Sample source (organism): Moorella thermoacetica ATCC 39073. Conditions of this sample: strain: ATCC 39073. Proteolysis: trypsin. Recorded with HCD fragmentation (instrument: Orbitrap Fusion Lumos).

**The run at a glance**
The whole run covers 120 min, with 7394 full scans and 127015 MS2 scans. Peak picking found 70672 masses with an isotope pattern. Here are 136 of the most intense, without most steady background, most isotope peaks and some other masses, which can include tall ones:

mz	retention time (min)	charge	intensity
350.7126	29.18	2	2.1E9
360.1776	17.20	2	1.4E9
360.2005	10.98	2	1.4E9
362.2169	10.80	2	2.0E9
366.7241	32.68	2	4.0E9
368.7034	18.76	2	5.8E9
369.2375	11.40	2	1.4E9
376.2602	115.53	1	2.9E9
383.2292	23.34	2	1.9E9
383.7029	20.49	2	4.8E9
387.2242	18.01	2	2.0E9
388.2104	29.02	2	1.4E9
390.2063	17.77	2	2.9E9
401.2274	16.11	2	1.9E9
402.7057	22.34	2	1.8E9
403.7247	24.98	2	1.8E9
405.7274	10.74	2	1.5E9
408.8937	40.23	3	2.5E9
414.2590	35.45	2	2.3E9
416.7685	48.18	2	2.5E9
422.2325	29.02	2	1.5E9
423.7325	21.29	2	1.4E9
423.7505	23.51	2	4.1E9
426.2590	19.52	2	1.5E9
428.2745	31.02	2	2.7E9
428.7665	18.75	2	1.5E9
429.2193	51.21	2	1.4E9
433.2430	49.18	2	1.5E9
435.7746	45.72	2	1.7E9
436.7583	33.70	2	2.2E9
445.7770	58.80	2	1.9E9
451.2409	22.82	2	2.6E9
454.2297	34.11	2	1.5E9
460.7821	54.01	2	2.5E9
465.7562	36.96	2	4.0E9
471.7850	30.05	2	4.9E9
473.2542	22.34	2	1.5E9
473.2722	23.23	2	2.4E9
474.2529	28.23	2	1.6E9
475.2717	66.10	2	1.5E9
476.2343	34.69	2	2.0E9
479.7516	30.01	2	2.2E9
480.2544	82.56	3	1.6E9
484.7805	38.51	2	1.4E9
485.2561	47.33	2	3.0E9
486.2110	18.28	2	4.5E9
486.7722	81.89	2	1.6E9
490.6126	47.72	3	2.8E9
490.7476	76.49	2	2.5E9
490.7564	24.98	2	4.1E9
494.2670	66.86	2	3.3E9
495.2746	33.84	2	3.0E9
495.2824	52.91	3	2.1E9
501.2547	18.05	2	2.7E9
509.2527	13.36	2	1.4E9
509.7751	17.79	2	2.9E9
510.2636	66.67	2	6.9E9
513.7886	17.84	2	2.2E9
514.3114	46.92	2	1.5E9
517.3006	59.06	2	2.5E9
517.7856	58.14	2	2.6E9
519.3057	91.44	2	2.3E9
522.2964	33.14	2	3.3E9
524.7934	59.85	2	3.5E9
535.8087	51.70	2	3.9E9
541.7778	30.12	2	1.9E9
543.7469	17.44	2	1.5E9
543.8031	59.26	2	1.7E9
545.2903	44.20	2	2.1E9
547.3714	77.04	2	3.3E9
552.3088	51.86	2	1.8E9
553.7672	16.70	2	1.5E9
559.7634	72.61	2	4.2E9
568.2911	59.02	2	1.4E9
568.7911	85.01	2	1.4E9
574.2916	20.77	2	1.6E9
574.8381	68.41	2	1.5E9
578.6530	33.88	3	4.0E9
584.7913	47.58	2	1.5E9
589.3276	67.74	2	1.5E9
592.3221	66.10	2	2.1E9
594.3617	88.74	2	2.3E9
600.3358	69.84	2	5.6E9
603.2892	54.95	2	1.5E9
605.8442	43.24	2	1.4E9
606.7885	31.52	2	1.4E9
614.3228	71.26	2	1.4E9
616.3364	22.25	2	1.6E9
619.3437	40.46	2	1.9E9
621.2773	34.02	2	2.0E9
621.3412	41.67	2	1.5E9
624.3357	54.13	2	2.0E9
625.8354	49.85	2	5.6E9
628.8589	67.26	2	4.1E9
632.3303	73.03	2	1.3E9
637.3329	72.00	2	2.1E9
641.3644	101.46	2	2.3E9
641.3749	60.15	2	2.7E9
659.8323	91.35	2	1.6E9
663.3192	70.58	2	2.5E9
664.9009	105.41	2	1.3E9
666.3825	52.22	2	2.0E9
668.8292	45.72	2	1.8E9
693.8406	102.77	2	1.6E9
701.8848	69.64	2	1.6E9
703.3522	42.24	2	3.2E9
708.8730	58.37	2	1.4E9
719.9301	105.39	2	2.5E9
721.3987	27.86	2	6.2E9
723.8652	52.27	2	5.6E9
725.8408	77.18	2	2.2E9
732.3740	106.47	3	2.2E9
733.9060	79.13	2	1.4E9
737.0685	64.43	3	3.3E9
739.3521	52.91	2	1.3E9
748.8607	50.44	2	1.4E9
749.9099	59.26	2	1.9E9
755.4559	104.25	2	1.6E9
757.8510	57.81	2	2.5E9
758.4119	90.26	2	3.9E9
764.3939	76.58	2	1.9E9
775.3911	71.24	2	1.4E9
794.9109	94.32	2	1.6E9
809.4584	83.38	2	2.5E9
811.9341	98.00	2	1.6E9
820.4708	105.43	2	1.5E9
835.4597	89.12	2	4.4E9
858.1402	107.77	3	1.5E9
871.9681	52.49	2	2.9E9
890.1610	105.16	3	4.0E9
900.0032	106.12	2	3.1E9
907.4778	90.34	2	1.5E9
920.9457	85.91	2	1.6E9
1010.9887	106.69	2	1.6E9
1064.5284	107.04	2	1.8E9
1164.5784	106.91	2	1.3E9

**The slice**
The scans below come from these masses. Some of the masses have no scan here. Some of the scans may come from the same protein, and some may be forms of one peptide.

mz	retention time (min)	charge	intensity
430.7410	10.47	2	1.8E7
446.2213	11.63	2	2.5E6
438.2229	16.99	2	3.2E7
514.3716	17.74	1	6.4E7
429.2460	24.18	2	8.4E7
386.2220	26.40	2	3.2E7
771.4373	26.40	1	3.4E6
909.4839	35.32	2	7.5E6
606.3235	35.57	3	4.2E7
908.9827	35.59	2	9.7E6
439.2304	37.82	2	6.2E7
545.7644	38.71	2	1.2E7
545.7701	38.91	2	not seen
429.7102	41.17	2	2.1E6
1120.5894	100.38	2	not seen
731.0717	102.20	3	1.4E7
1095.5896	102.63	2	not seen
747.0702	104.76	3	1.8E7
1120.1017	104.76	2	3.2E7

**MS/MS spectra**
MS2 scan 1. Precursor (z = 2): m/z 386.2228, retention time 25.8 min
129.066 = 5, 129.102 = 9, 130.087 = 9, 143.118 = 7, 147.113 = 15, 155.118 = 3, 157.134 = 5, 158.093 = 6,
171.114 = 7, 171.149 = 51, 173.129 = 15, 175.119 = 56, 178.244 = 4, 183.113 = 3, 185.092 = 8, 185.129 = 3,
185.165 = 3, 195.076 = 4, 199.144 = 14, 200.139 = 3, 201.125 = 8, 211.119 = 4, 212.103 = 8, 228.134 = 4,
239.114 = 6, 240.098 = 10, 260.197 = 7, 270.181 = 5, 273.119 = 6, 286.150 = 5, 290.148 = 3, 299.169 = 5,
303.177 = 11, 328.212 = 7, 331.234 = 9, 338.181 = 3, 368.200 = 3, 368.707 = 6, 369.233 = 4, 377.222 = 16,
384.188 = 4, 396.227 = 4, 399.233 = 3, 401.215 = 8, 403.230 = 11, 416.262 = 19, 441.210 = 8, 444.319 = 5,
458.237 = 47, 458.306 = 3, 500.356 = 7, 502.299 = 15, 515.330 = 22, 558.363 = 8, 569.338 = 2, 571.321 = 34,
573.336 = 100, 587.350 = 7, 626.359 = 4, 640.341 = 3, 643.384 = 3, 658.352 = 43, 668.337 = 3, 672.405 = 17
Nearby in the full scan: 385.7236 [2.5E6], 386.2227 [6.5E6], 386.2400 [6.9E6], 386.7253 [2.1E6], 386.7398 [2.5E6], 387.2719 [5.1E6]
Identified fragments: y1 175.12, y3 401.22, y4 458.24, y5 571.32, y6 658.35, b2 201.13, y1-NH3 158.09, y2-H2O 286.15, y3-NH3 384.19, y4-NH3 441.21, y6-H2O 640.34, b2-H2O 183.11, a2 173.13
Call: LSIGPER
How sure: almost certain, 98%
Runners-up: none
Another precursor seems to contribute: VVAVLDR [z=2] - b2 199.14, b3 270.18, y2 290.15, y3 403.23, y4 502.30, y5 573.34, y6 672.41

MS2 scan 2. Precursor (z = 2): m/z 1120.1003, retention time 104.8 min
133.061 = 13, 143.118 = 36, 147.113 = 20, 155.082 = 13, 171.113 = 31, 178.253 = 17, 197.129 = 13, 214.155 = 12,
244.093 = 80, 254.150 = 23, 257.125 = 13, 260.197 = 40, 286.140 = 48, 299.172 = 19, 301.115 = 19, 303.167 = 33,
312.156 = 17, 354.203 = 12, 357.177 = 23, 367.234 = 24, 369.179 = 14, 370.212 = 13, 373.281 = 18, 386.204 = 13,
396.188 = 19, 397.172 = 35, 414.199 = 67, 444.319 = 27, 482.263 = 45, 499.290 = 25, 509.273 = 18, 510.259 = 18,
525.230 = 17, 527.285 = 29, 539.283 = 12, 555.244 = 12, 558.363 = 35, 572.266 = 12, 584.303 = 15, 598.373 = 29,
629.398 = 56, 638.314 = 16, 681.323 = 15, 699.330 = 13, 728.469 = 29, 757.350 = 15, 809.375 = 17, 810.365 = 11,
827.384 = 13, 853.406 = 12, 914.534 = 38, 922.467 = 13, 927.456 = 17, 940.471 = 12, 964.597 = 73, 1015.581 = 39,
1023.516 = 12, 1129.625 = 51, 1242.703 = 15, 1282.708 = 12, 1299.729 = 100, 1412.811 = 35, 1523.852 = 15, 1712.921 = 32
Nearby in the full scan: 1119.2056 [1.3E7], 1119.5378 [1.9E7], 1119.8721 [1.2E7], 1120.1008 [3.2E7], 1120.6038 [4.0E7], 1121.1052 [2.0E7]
Identified fragments: y1 147.11, y2 260.20, y3 373.28, y4 444.32, y5 558.36, y6 629.40, y7 728.47, y9 914.53, y10 1015.58, y11 1129.63, y12 1242.70, y13 1299.73, y14 1412.81, y17 1712.92, b2 171.11, b3 286.14, b4 414.20, b5 527.29, b6 584.30, b7 699.33, b8 827.38, b9 940.47, y13-NH3 1282.71, y15-NH3 1523.85, b4-H2O 396.19, b4-NH3 397.17, b5-H2O 509.27, b5-NH3 510.26, b7-H2O 681.32, b8-H2O 809.38, b8-NH3 810.37, b9-H2O 922.47, a2 143.12, a4 386.20, a5 499.29, internal DQ 244.09, internal ANA 257.13, internal QLG 299.17, internal GDQ 301.12, internal LDQ 357.18, internal ANAI 370.21
Call: GLDQLGDQLGLNTGEVANAIIK
How sure: almost certain, 99%
Runners-up: none

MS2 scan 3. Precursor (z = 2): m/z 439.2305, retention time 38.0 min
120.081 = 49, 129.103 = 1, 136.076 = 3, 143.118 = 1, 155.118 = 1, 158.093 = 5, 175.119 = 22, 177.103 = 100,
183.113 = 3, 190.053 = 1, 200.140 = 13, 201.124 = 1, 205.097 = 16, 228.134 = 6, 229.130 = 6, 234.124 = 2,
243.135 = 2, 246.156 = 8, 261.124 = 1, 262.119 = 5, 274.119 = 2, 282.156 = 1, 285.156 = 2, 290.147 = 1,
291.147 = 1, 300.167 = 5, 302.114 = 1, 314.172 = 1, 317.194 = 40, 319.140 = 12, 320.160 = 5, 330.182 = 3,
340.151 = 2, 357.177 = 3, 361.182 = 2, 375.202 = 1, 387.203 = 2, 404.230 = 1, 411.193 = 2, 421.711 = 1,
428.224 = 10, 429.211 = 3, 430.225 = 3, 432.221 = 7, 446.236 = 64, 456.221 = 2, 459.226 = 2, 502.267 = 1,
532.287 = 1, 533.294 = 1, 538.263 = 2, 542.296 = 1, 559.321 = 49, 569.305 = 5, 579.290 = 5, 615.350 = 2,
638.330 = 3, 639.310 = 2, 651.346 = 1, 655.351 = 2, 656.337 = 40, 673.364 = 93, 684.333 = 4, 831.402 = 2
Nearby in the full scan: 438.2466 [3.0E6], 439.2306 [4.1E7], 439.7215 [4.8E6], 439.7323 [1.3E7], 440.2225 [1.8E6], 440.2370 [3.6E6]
Identified fragments: y1 175.12, y2 246.16, y3 317.19, y4 446.24, y5 559.32, y6 673.36, b2 205.10, b3 319.14, b4 432.22, y1-NH3 158.09, y2-NH3 229.13, y3-NH3 300.17, y4-H2O 428.22, y4-NH3 429.21, y5-NH3 542.30, y6-H2O 655.35, y6-NH3 656.34, b3-NH3 302.11, a2 177.10, a3 291.15, a4 404.23, p-H2O++ 430.23, internal NL-CO 200.14, internal NL 228.13, internal FN-CO 234.12, internal LE 243.14, internal FN 262.12, internal LEA 314.17, internal NLE 357.18, internal FNL 375.20, immonium F 120.08
Call: GFNLEAAR
How sure: almost certain, 99%
Runners-up: none

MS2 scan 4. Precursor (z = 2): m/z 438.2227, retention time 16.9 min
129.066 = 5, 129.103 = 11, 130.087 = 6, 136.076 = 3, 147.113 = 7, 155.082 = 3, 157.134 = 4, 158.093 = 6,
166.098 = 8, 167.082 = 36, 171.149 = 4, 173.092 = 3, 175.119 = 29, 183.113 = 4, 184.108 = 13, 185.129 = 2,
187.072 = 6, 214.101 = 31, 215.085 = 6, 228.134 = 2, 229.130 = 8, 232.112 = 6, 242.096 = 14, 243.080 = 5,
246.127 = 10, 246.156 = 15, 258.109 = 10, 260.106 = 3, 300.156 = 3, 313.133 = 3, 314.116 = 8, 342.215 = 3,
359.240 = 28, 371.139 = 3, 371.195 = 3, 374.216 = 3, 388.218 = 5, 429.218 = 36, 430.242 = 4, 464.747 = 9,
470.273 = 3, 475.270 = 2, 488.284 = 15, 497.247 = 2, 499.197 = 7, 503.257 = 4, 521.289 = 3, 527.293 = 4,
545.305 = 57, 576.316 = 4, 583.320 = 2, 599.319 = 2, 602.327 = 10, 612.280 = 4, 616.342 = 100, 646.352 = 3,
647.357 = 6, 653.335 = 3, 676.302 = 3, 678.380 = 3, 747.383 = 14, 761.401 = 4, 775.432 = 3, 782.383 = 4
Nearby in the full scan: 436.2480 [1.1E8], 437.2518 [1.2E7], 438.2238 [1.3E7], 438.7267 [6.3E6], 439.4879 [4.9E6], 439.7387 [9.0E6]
Identified fragments: y1 175.12, y2 246.16, y3 359.24, y4 488.28, y5 545.31, y6 616.34, y7 747.38, b2 260.11, y1-NH3 158.09, y2-NH3 229.13, y3-NH3 342.22, y4-H2O 470.27, y5-H2O 527.29, y6-NH3 599.32, b2-H2O 242.10, b2-NH3 243.08, b3-H2O 313.13, b3-NH3 314.12, b4-NH3 371.14, b5-H2O 499.20, b6-H2O 612.28, a2 232.11, p-H2O++ 429.22, internal AG 129.07, internal IA-CO 157.13, internal IA 185.13, internal GE 187.07, internal AGE 258.11, internal GEI 300.16, internal AGEI 371.20
Call: QMAGEIAR
How sure: almost certain, 99%
Runners-up: none

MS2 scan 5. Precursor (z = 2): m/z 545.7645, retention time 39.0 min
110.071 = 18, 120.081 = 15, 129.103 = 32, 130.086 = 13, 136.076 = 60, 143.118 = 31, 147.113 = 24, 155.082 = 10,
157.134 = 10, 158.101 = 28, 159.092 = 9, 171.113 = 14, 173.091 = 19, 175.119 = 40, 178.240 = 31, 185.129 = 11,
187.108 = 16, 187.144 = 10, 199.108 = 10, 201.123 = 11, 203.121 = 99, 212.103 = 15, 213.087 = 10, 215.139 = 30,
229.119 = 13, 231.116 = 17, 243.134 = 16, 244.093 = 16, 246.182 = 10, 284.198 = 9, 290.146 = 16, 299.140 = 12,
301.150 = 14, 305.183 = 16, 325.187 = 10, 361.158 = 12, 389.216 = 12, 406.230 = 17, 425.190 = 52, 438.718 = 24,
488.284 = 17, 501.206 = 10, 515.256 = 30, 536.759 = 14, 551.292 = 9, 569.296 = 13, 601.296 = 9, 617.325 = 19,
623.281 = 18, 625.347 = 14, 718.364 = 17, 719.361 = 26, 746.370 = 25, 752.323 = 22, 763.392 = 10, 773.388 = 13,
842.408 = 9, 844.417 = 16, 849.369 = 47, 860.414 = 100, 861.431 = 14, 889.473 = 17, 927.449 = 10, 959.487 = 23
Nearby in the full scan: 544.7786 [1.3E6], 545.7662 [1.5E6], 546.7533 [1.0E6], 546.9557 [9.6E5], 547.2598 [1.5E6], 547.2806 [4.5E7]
Identified fragments: y1 147.11, y3 305.18, y4 406.23, y5 569.30, y7 773.39, y8 860.41, y9 959.49, b2 231.12, y1-H2O 129.10, y1-NH3 130.09, y2-NH3 187.11, y8-H2O 842.41, a2 203.12, p-H2O++ 536.76, immonium F 120.08, immonium Y 136.08
Call: MVSGFYTTGK
How sure: almost certain, 99%
Runners-up: none

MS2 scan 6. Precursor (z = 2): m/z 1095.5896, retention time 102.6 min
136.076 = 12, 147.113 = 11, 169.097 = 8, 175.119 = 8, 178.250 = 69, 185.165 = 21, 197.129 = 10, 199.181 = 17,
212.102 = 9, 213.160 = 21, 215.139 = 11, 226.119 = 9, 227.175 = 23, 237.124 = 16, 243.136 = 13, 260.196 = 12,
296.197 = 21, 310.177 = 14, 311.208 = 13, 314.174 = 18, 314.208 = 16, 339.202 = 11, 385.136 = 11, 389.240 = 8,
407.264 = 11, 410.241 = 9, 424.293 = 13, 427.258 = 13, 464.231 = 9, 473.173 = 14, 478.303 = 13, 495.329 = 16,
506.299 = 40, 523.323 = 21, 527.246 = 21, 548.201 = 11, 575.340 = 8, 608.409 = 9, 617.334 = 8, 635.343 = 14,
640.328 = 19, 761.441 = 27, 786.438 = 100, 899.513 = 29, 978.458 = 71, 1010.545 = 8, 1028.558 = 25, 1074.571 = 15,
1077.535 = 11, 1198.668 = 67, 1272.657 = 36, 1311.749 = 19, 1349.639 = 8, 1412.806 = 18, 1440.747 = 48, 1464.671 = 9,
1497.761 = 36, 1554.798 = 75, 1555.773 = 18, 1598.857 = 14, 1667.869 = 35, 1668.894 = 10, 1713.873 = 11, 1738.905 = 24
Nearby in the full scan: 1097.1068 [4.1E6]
Identified fragments: y1 175.12, y4 464.23, y7 761.44, y10 1074.57, y12 1272.66, y14 1440.75, y15 1497.76, y16 1554.80, y17 1667.87, y18 1738.91, y21++ 1010.55, b4 339.20, b6 523.32, a4 311.21, a6 495.33, internal GGP 212.10, internal GPA 226.12
Call: LGPALALGGPAPTPTDALITMGR
How sure: highly likely, 90%
Runners-up: none

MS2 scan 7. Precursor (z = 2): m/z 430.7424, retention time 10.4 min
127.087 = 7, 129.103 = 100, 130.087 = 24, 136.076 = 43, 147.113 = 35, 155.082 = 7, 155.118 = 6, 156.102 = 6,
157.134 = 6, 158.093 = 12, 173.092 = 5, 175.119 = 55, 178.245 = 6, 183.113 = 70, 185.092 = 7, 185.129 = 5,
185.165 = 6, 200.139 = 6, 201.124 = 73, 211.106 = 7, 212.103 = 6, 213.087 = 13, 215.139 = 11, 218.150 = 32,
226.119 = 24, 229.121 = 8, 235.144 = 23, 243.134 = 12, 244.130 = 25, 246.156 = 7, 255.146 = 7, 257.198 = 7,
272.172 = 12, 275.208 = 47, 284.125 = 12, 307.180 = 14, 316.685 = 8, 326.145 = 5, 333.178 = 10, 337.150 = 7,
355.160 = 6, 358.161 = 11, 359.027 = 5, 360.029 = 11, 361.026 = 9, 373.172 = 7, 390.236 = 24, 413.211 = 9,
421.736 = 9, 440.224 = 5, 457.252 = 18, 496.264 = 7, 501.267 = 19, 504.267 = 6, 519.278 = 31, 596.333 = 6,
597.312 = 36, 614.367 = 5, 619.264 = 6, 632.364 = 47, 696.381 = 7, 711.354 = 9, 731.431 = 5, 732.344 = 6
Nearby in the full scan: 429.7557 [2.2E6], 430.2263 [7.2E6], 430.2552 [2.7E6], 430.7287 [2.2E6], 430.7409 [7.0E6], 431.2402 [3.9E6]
Identified fragments: y1 147.11, y2 275.21, y3 390.24, y4 519.28, y5 632.36, y5++ 316.69, y6 731.43, b2 229.12, y1-H2O 129.10, y1-NH3 130.09, y2-H2O 257.20, y4-H2O 501.27, b2-H2O 211.11, a2 201.12, p-H2O++ 421.74, internal EDK-H2O 355.16, internal LED 358.16, internal EDK 373.17
Call: EVLEDKK
How sure: almost certain, 99%
Runners-up: none

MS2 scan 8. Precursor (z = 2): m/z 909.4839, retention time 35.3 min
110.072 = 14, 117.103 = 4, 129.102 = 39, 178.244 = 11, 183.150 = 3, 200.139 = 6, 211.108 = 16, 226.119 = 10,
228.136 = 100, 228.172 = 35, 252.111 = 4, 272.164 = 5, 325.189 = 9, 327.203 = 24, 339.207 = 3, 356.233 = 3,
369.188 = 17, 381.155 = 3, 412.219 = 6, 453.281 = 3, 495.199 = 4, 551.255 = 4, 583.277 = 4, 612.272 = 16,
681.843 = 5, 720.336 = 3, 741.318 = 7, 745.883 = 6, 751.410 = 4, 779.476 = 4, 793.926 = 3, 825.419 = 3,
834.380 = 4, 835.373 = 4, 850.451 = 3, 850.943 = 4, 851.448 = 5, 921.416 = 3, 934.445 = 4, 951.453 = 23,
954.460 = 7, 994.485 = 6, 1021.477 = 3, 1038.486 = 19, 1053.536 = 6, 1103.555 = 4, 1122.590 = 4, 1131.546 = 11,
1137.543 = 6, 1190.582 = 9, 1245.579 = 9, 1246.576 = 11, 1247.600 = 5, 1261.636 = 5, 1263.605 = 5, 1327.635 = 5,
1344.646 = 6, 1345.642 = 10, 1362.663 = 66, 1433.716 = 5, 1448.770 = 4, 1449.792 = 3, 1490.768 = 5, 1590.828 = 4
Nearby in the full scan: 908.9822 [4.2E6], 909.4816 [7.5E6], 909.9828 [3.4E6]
Identified fragments: y3 369.19, y6 612.27, y7 741.32, y9 951.45, y10 1038.49, y11 1137.54, y13 1362.66, y13++ 681.84, y14 1490.77, y14++ 745.88, b2 228.14, b3 327.20, b7 779.48, b14 1448.77, b16++ 850.45, y12-H2O 1247.60, y13-H2O 1344.65, y13-NH3 1345.64, y16-NH3++ 850.94, b2-NH3 211.11, a2 200.14, internal PQ 226.12, internal VK 228.17, internal HN 252.11, internal PQV 325.19, internal EHN 381.16, internal PQVS 412.22, internal QVKP 453.28, immonium H 110.07, y16-NH3++ 13C 851.45
Call: VQVKPQVSPLEGGEHNV with an M+1 precursor
How sure: almost certain, 99%
Runners-up: none

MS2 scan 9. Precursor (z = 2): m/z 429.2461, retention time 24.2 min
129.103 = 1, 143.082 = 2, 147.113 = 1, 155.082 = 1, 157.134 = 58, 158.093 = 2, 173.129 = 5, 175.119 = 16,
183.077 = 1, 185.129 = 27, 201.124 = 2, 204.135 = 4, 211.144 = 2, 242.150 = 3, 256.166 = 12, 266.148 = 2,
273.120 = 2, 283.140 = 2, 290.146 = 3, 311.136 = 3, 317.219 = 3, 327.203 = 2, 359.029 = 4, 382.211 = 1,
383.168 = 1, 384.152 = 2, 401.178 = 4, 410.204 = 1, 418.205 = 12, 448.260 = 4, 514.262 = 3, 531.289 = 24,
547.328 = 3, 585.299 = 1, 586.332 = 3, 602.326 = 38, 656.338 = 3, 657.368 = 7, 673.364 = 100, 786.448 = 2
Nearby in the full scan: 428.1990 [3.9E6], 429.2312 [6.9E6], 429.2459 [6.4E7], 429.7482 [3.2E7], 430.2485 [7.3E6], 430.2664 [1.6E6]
Identified fragments: y1 175.12, y2 290.15, y3 418.21, y4 531.29, y4++ 266.15, y5 602.33, y6 673.36, y7 786.45, b2 185.13, b3 256.17, b4 327.20, y1-NH3 158.09, y2-NH3 273.12, y3-NH3 401.18, y4-NH3 514.26, y5-NH3 585.30, y6-NH3 656.34, a2 157.13, internal AA 143.08, internal LQ 242.15
Call: ALAALQDR
How sure: almost certain, 99%
Runners-up: none

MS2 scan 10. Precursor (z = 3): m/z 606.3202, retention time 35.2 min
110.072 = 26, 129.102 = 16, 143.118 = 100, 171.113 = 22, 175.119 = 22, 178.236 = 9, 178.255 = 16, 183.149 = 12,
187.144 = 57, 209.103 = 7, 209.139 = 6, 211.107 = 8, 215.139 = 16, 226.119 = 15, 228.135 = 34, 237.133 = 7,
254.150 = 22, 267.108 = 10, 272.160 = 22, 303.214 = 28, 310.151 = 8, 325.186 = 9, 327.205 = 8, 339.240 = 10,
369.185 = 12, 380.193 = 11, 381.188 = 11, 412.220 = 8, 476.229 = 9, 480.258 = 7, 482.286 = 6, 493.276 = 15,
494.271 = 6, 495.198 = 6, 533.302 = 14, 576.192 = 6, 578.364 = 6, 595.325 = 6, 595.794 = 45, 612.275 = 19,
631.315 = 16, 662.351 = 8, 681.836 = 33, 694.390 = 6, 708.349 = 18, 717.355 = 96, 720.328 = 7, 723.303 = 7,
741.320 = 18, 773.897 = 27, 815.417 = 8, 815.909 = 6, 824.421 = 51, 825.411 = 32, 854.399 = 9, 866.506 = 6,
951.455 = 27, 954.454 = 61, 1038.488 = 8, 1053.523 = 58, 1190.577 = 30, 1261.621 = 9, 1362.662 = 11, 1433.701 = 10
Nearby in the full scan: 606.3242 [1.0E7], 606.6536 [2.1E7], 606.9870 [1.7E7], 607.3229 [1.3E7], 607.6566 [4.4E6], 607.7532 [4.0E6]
Identified fragments: y3 369.19, y6 612.28, y7 741.32, y8 854.40, y9 951.46, y9++ 476.23, y10 1038.49, y13 1362.66, y13++ 681.84, b2 228.14, b3 327.21, b8 866.51, b9++ 482.29, y7-H2O 723.30, b2-NH3 211.11, immonium H 110.07
Call: VQVKPQVSPLEGGEHNV
How sure: highly likely, 90%
Runners-up: none
Another precursor seems to contribute: GITIATAHVEYETEKR [z=3] - b2 171.11, y1 175.12, b3 272.16, y2 303.21, y4 533.30, y5 662.35, y6 825.41, y7 954.45, y8 1053.52, y9 1190.58, y10 1261.62, y12 1433.70

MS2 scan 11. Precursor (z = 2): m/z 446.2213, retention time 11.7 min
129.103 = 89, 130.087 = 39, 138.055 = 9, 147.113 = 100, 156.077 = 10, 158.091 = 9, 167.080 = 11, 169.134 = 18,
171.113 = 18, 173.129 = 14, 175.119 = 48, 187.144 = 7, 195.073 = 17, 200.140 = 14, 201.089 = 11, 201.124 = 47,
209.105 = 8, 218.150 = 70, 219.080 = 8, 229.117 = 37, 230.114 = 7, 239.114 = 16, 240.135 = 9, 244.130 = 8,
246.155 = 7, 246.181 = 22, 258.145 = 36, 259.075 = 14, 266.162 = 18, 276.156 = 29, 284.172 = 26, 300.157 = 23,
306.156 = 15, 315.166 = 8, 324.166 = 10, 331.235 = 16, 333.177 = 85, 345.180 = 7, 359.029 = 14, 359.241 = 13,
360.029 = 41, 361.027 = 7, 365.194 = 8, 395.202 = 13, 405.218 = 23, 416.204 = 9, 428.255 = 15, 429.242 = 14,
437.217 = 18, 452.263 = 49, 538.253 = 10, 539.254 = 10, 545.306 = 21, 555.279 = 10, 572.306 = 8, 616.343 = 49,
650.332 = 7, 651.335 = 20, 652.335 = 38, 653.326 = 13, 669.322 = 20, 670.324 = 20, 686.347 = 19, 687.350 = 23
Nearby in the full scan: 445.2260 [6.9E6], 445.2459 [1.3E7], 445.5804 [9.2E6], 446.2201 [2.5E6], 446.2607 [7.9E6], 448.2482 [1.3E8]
Relative to scan 4, this peptide measures about 16.00 Da heavier. The peaks in common include scan 4's y1, y2, y3, y5 and y6.
Identified fragments: y1 175.12, y2 246.16, y3 359.24, y5 545.31, y6 616.34, y1-NH3 158.09, b2-NH3 259.08, b7-CH4SO 653.33, p-H2O++ 437.22
Call: QM(ox)AGEIAR
How sure: highly likely, 90%
Runners-up: none
Another precursor seems to contribute: KDTLNNPVPAHK [z=3] - y1 147.11, b2 244.13, y2 284.17, b3 345.18, y4 452.26, b5 572.31, b6 686.35

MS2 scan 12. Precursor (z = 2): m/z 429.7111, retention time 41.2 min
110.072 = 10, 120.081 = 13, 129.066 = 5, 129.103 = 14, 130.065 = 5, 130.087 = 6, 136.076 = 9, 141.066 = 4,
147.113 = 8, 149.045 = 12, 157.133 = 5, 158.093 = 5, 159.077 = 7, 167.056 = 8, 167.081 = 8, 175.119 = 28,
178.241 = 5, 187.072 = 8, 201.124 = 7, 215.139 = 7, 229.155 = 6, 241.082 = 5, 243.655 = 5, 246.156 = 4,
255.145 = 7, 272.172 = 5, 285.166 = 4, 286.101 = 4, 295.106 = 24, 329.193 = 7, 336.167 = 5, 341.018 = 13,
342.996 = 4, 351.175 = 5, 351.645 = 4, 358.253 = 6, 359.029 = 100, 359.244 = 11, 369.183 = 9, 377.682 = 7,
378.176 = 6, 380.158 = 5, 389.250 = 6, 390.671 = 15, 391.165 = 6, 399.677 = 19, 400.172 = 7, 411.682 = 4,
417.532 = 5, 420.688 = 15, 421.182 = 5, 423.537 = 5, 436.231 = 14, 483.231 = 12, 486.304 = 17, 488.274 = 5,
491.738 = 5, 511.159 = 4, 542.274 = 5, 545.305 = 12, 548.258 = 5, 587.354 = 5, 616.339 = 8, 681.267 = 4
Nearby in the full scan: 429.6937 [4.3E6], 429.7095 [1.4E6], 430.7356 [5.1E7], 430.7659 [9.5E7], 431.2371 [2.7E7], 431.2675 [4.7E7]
Against scan 4, this peptide measures about 17.02 Da lighter. Recurring here: that scan's y1, y2, y3, y5 and y6.
Identified fragments: y1 175.12, y2 246.16, y3 359.24, y5 545.31, y6 616.34, y1-NH3 158.09
Call: (pyro)-QMAGEIAR
How sure: highly likely, 90%
Runners-up: none

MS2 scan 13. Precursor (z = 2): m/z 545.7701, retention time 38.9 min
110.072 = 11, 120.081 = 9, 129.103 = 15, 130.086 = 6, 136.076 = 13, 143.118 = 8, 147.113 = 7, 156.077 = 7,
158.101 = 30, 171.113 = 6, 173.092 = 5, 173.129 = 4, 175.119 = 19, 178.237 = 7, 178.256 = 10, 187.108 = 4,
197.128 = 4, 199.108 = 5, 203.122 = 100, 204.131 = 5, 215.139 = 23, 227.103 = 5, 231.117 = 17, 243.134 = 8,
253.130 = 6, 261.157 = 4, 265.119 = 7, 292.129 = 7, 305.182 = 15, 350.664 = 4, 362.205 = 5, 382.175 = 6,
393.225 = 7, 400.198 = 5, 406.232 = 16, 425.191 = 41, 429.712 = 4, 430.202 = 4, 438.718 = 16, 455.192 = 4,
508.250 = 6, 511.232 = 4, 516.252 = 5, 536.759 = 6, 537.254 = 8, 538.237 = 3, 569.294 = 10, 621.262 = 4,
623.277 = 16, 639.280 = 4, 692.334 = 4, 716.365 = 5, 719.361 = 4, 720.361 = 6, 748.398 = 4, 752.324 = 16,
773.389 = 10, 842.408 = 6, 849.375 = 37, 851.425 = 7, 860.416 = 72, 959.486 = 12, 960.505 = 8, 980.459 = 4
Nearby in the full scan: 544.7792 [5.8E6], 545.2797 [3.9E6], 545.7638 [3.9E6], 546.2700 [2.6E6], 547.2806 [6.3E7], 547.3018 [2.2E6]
The same precursor as scan 5 and at about the same time. Recurring here: scan 5's b2, y1, y3, y4, y5, y7, y8 and y9.
Identified fragments: y1 147.11, y3 305.18, y4 406.23, y5 569.29, y6 716.37, y7 773.39, y8 860.42, y9 959.49, b2 231.12, y1-H2O 129.10, y1-NH3 130.09, y2-NH3 187.11, y8-H2O 842.41, a2 203.12, p-H2O++ 536.76, p-NH3++ 537.25, internal YT 265.12, internal SGF 292.13, internal SGFY 455.19, immonium F 120.08, immonium Y 136.08
Call: MVSGFYTTGK
How sure: highly likely, 90%
Runners-up: none

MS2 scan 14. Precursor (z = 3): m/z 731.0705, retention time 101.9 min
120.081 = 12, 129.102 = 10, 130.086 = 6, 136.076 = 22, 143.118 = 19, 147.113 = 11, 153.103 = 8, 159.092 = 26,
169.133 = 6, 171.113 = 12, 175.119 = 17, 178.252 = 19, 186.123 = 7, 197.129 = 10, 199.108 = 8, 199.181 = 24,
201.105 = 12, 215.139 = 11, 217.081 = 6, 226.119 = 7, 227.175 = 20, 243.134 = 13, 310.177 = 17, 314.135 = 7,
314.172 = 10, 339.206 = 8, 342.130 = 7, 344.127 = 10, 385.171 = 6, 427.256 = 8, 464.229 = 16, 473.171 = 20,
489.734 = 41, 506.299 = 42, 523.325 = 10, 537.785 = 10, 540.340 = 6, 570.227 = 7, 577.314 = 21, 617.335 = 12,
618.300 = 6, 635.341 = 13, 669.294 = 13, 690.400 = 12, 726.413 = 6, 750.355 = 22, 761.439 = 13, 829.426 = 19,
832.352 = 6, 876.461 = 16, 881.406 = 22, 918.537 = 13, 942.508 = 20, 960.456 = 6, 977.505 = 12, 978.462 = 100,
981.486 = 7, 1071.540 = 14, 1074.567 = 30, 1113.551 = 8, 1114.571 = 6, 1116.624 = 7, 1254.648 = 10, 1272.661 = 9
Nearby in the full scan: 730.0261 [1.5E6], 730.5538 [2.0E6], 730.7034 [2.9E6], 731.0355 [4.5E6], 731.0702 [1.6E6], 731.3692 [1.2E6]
Identified fragments: y1 175.12, y4 464.23, y5 577.31, y6 690.40, y7 761.44, y8 876.46, y9 977.51, y10 1074.57, y10++ 537.79, y12 1272.66, b2 171.11, b4 339.21, b6 523.33, b11 918.54, y12-H2O 1254.65, b2-H2O 153.10, a2 143.12, internal GPA 226.12, internal PTD 314.14, internal PTDA 385.17
Call: LGPALALGGPAPTPTDALITMGR with an M+1 precursor
How sure: almost certain, 99%
Runners-up: none

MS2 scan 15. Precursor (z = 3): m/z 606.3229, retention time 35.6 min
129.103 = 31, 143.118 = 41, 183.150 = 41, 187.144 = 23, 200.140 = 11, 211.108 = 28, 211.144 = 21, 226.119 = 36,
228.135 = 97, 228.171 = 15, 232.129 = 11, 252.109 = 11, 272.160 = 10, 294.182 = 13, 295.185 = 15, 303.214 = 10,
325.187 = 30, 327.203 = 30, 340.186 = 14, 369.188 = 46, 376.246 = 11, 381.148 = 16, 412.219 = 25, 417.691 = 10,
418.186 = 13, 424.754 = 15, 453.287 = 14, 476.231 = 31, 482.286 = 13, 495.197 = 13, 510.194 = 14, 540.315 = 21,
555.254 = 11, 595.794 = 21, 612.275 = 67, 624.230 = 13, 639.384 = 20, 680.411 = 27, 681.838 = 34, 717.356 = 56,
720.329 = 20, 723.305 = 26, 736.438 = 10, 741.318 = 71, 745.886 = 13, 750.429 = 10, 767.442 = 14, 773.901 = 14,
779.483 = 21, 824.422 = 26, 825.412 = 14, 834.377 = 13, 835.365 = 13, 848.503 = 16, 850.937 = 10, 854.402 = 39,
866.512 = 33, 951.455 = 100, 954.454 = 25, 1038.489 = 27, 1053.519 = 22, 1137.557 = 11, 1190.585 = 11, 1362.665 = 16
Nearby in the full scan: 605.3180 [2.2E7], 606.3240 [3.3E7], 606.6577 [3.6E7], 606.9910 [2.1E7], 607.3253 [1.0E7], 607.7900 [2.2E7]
The same precursor as scan 10 and at about the same time. The peaks in common include that scan's y6, y7, y8, y9, y9++, y10, y13 and y13++.
Identified fragments: y2 232.13, y3 369.19, y5 555.25, y6 612.28, y7 741.32, y8 854.40, y9 951.46, y9++ 476.23, y10 1038.49, y11 1137.56, y13 1362.67, y13++ 681.84, y14++ 745.89, b2 228.14, b3 327.20, b6 680.41, b7 779.48, b8 866.51, b9++ 482.29, y7-H2O 723.31, y16-NH3++ 850.94, b2-NH3 211.11, b8-H2O 848.50, b8-H2O++ 424.75, a2 200.14, internal PL-CO 183.15, internal PL 211.14, internal PQ 226.12, internal VK 228.17, internal HN 252.11, internal PQV 325.19, internal PLE 340.19, internal PQVS 412.22, internal QVKP 453.29
Call: VQVKPQVSPLEGGEHNV
How sure: almost certain, 99%
Runners-up: none
Another precursor seems to contribute: GITIATAHVEYETEKR [z=3] - b3 272.16, y2 303.21, y6 825.41, y7 954.45, y8 1053.52, y9 1190.59

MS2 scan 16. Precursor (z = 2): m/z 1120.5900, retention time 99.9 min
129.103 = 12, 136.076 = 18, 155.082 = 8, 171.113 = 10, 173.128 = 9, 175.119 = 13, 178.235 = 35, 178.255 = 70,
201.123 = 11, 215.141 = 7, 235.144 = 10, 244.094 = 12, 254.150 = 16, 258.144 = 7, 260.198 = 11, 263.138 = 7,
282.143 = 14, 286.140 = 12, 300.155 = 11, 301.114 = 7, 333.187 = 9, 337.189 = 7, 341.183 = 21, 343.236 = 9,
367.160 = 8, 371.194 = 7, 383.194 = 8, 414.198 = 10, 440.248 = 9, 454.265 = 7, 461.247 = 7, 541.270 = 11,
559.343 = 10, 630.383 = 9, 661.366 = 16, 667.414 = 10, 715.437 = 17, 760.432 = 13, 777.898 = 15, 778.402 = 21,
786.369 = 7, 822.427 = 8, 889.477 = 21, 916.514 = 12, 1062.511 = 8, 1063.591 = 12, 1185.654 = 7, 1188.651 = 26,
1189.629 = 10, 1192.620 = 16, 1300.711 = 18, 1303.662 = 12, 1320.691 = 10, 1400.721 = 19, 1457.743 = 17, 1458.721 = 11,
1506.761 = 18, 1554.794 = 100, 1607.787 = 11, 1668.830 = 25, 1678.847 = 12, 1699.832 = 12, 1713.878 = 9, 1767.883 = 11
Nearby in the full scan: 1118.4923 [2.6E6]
Relative to scan 2, this peptide measures about 0.98 Da heavier. Recurring here: scan 2's b2, b3, b4 and y2. Moved by the same mass: scan 2's y5 to 559.34, y6 to 630.38, y13 to 1300.71.
Identified fragments: y2 260.20, y5 559.34, y6 630.38, y13 1300.71, b2 171.11, b3 286.14, b4 414.20, y1-H2O 129.10, a3 258.14
Call: GLDQLGDQLGLNTGEVAN(deam)AIIK
How sure: highly likely, 85%
Runners-up: other - less likely, 15%
Another precursor seems to contribute: ITGVTVNPGPDWIEVTVQGTR [z=2] - y1 175.12, b2 215.14, y3 333.19, y4 461.25, y6 661.37, y7 760.43, y8 889.48, y11 1303.66, y12 1400.72, y13 1457.74, y14 1554.79, y15 1668.83

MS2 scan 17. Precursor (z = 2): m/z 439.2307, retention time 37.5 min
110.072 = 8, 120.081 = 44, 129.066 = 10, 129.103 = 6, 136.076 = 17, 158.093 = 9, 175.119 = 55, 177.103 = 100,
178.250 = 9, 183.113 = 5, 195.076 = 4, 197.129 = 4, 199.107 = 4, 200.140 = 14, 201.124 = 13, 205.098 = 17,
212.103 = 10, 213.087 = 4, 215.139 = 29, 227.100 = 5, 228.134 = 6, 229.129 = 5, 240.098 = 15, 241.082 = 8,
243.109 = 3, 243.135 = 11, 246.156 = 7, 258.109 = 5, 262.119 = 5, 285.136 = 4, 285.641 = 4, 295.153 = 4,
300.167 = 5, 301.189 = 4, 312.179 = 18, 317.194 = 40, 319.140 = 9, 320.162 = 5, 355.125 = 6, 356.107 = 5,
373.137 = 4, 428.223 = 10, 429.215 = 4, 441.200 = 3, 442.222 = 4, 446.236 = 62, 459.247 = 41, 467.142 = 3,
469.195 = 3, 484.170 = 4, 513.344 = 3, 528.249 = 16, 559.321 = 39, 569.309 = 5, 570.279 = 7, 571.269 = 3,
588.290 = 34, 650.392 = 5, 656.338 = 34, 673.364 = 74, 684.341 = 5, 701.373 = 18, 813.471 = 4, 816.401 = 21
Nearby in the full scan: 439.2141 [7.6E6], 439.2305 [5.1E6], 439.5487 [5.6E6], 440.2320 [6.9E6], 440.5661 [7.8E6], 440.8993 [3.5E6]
Same precursor as scan 3 and at about the same time. Recurring here: scan 3's b2, b3, y1, y2, y3, y4, y5 and y6.
Identified fragments: y1 175.12, y2 246.16, y3 317.19, y4 446.24, y5 559.32, y6 673.36, b2 205.10, b3 319.14, y1-NH3 158.09, y2-NH3 229.13, y3-NH3 300.17, y4-H2O 428.22, y6-NH3 656.34, a2 177.10, internal NL-CO 200.14, internal NL 228.13, internal FN 262.12, immonium F 120.08
Call: GFNLEAAR
How sure: almost certain, 99%
Runners-up: none
Another precursor seems to contribute: LEQEDLEFHR [z=3] - b2 243.14, y2 312.18, y3 459.25, y4 588.29, y5 701.37, y6 816.40

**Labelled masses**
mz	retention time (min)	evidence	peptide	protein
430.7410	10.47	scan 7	EVLEDKK	Hydantoinase/oxoprolinase (Q2RJT4)
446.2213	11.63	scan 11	QM(ox)AGEIAR	Hydantoinase/oxoprolinase (Q2RJT4)
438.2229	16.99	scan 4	QMAGEIAR	Hydantoinase/oxoprolinase (Q2RJT4)
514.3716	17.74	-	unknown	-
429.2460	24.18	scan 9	ALAALQDR	Hydantoinase/oxoprolinase (Q2RJT4)
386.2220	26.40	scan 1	LSIGPER	Hydantoinase/oxoprolinase (Q2RJT4)
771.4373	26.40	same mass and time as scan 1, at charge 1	LSIGPER	Hydantoinase/oxoprolinase (Q2RJT4)
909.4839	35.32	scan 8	VQVKPQVSPLEGGEHNV with an M+1 precursor	Hydantoinase/oxoprolinase (Q2RJT4)
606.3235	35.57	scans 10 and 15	VQVKPQVSPLEGGEHNV	Hydantoinase/oxoprolinase (Q2RJT4)
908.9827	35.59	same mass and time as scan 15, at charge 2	VQVKPQVSPLEGGEHNV	Hydantoinase/oxoprolinase (Q2RJT4)
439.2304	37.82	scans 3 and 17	GFNLEAAR	Hydantoinase/oxoprolinase (Q2RJT4)
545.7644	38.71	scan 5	MVSGFYTTGK	Hydantoinase/oxoprolinase (Q2RJT4)
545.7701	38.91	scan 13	MVSGFYTTGK	Hydantoinase/oxoprolinase (Q2RJT4)
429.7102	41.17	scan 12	(pyro)-QMAGEIAR	Hydantoinase/oxoprolinase (Q2RJT4)
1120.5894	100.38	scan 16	GLDQLGDQLGLNTGEVAN(deam)AIIK	Hydantoinase/oxoprolinase (Q2RJT4)
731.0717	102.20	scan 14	LGPALALGGPAPTPTDALITMGR with an M+1 precursor	Hydantoinase/oxoprolinase (Q2RJT4)
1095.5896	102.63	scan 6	LGPALALGGPAPTPTDALITMGR	Hydantoinase/oxoprolinase (Q2RJT4)
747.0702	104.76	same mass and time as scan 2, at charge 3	GLDQLGDQLGLNTGEVANAIIK	Hydantoinase/oxoprolinase (Q2RJT4)
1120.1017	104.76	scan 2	GLDQLGDQLGLNTGEVANAIIK	Hydantoinase/oxoprolinase (Q2RJT4)

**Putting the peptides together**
- Scans 1, 2, 3, 4, 5, 6, 7, 8, 9, 10, 11, 12, 13, 14, 15, 16 and 17: 9 peptides of Hydantoinase/oxoprolinase (Moth_0990, Q2RJT4). These scans cover residues 315-344, 356-385, 404-410, 486-493, 496-503, 526-535 and 541-557 of its 557 residues.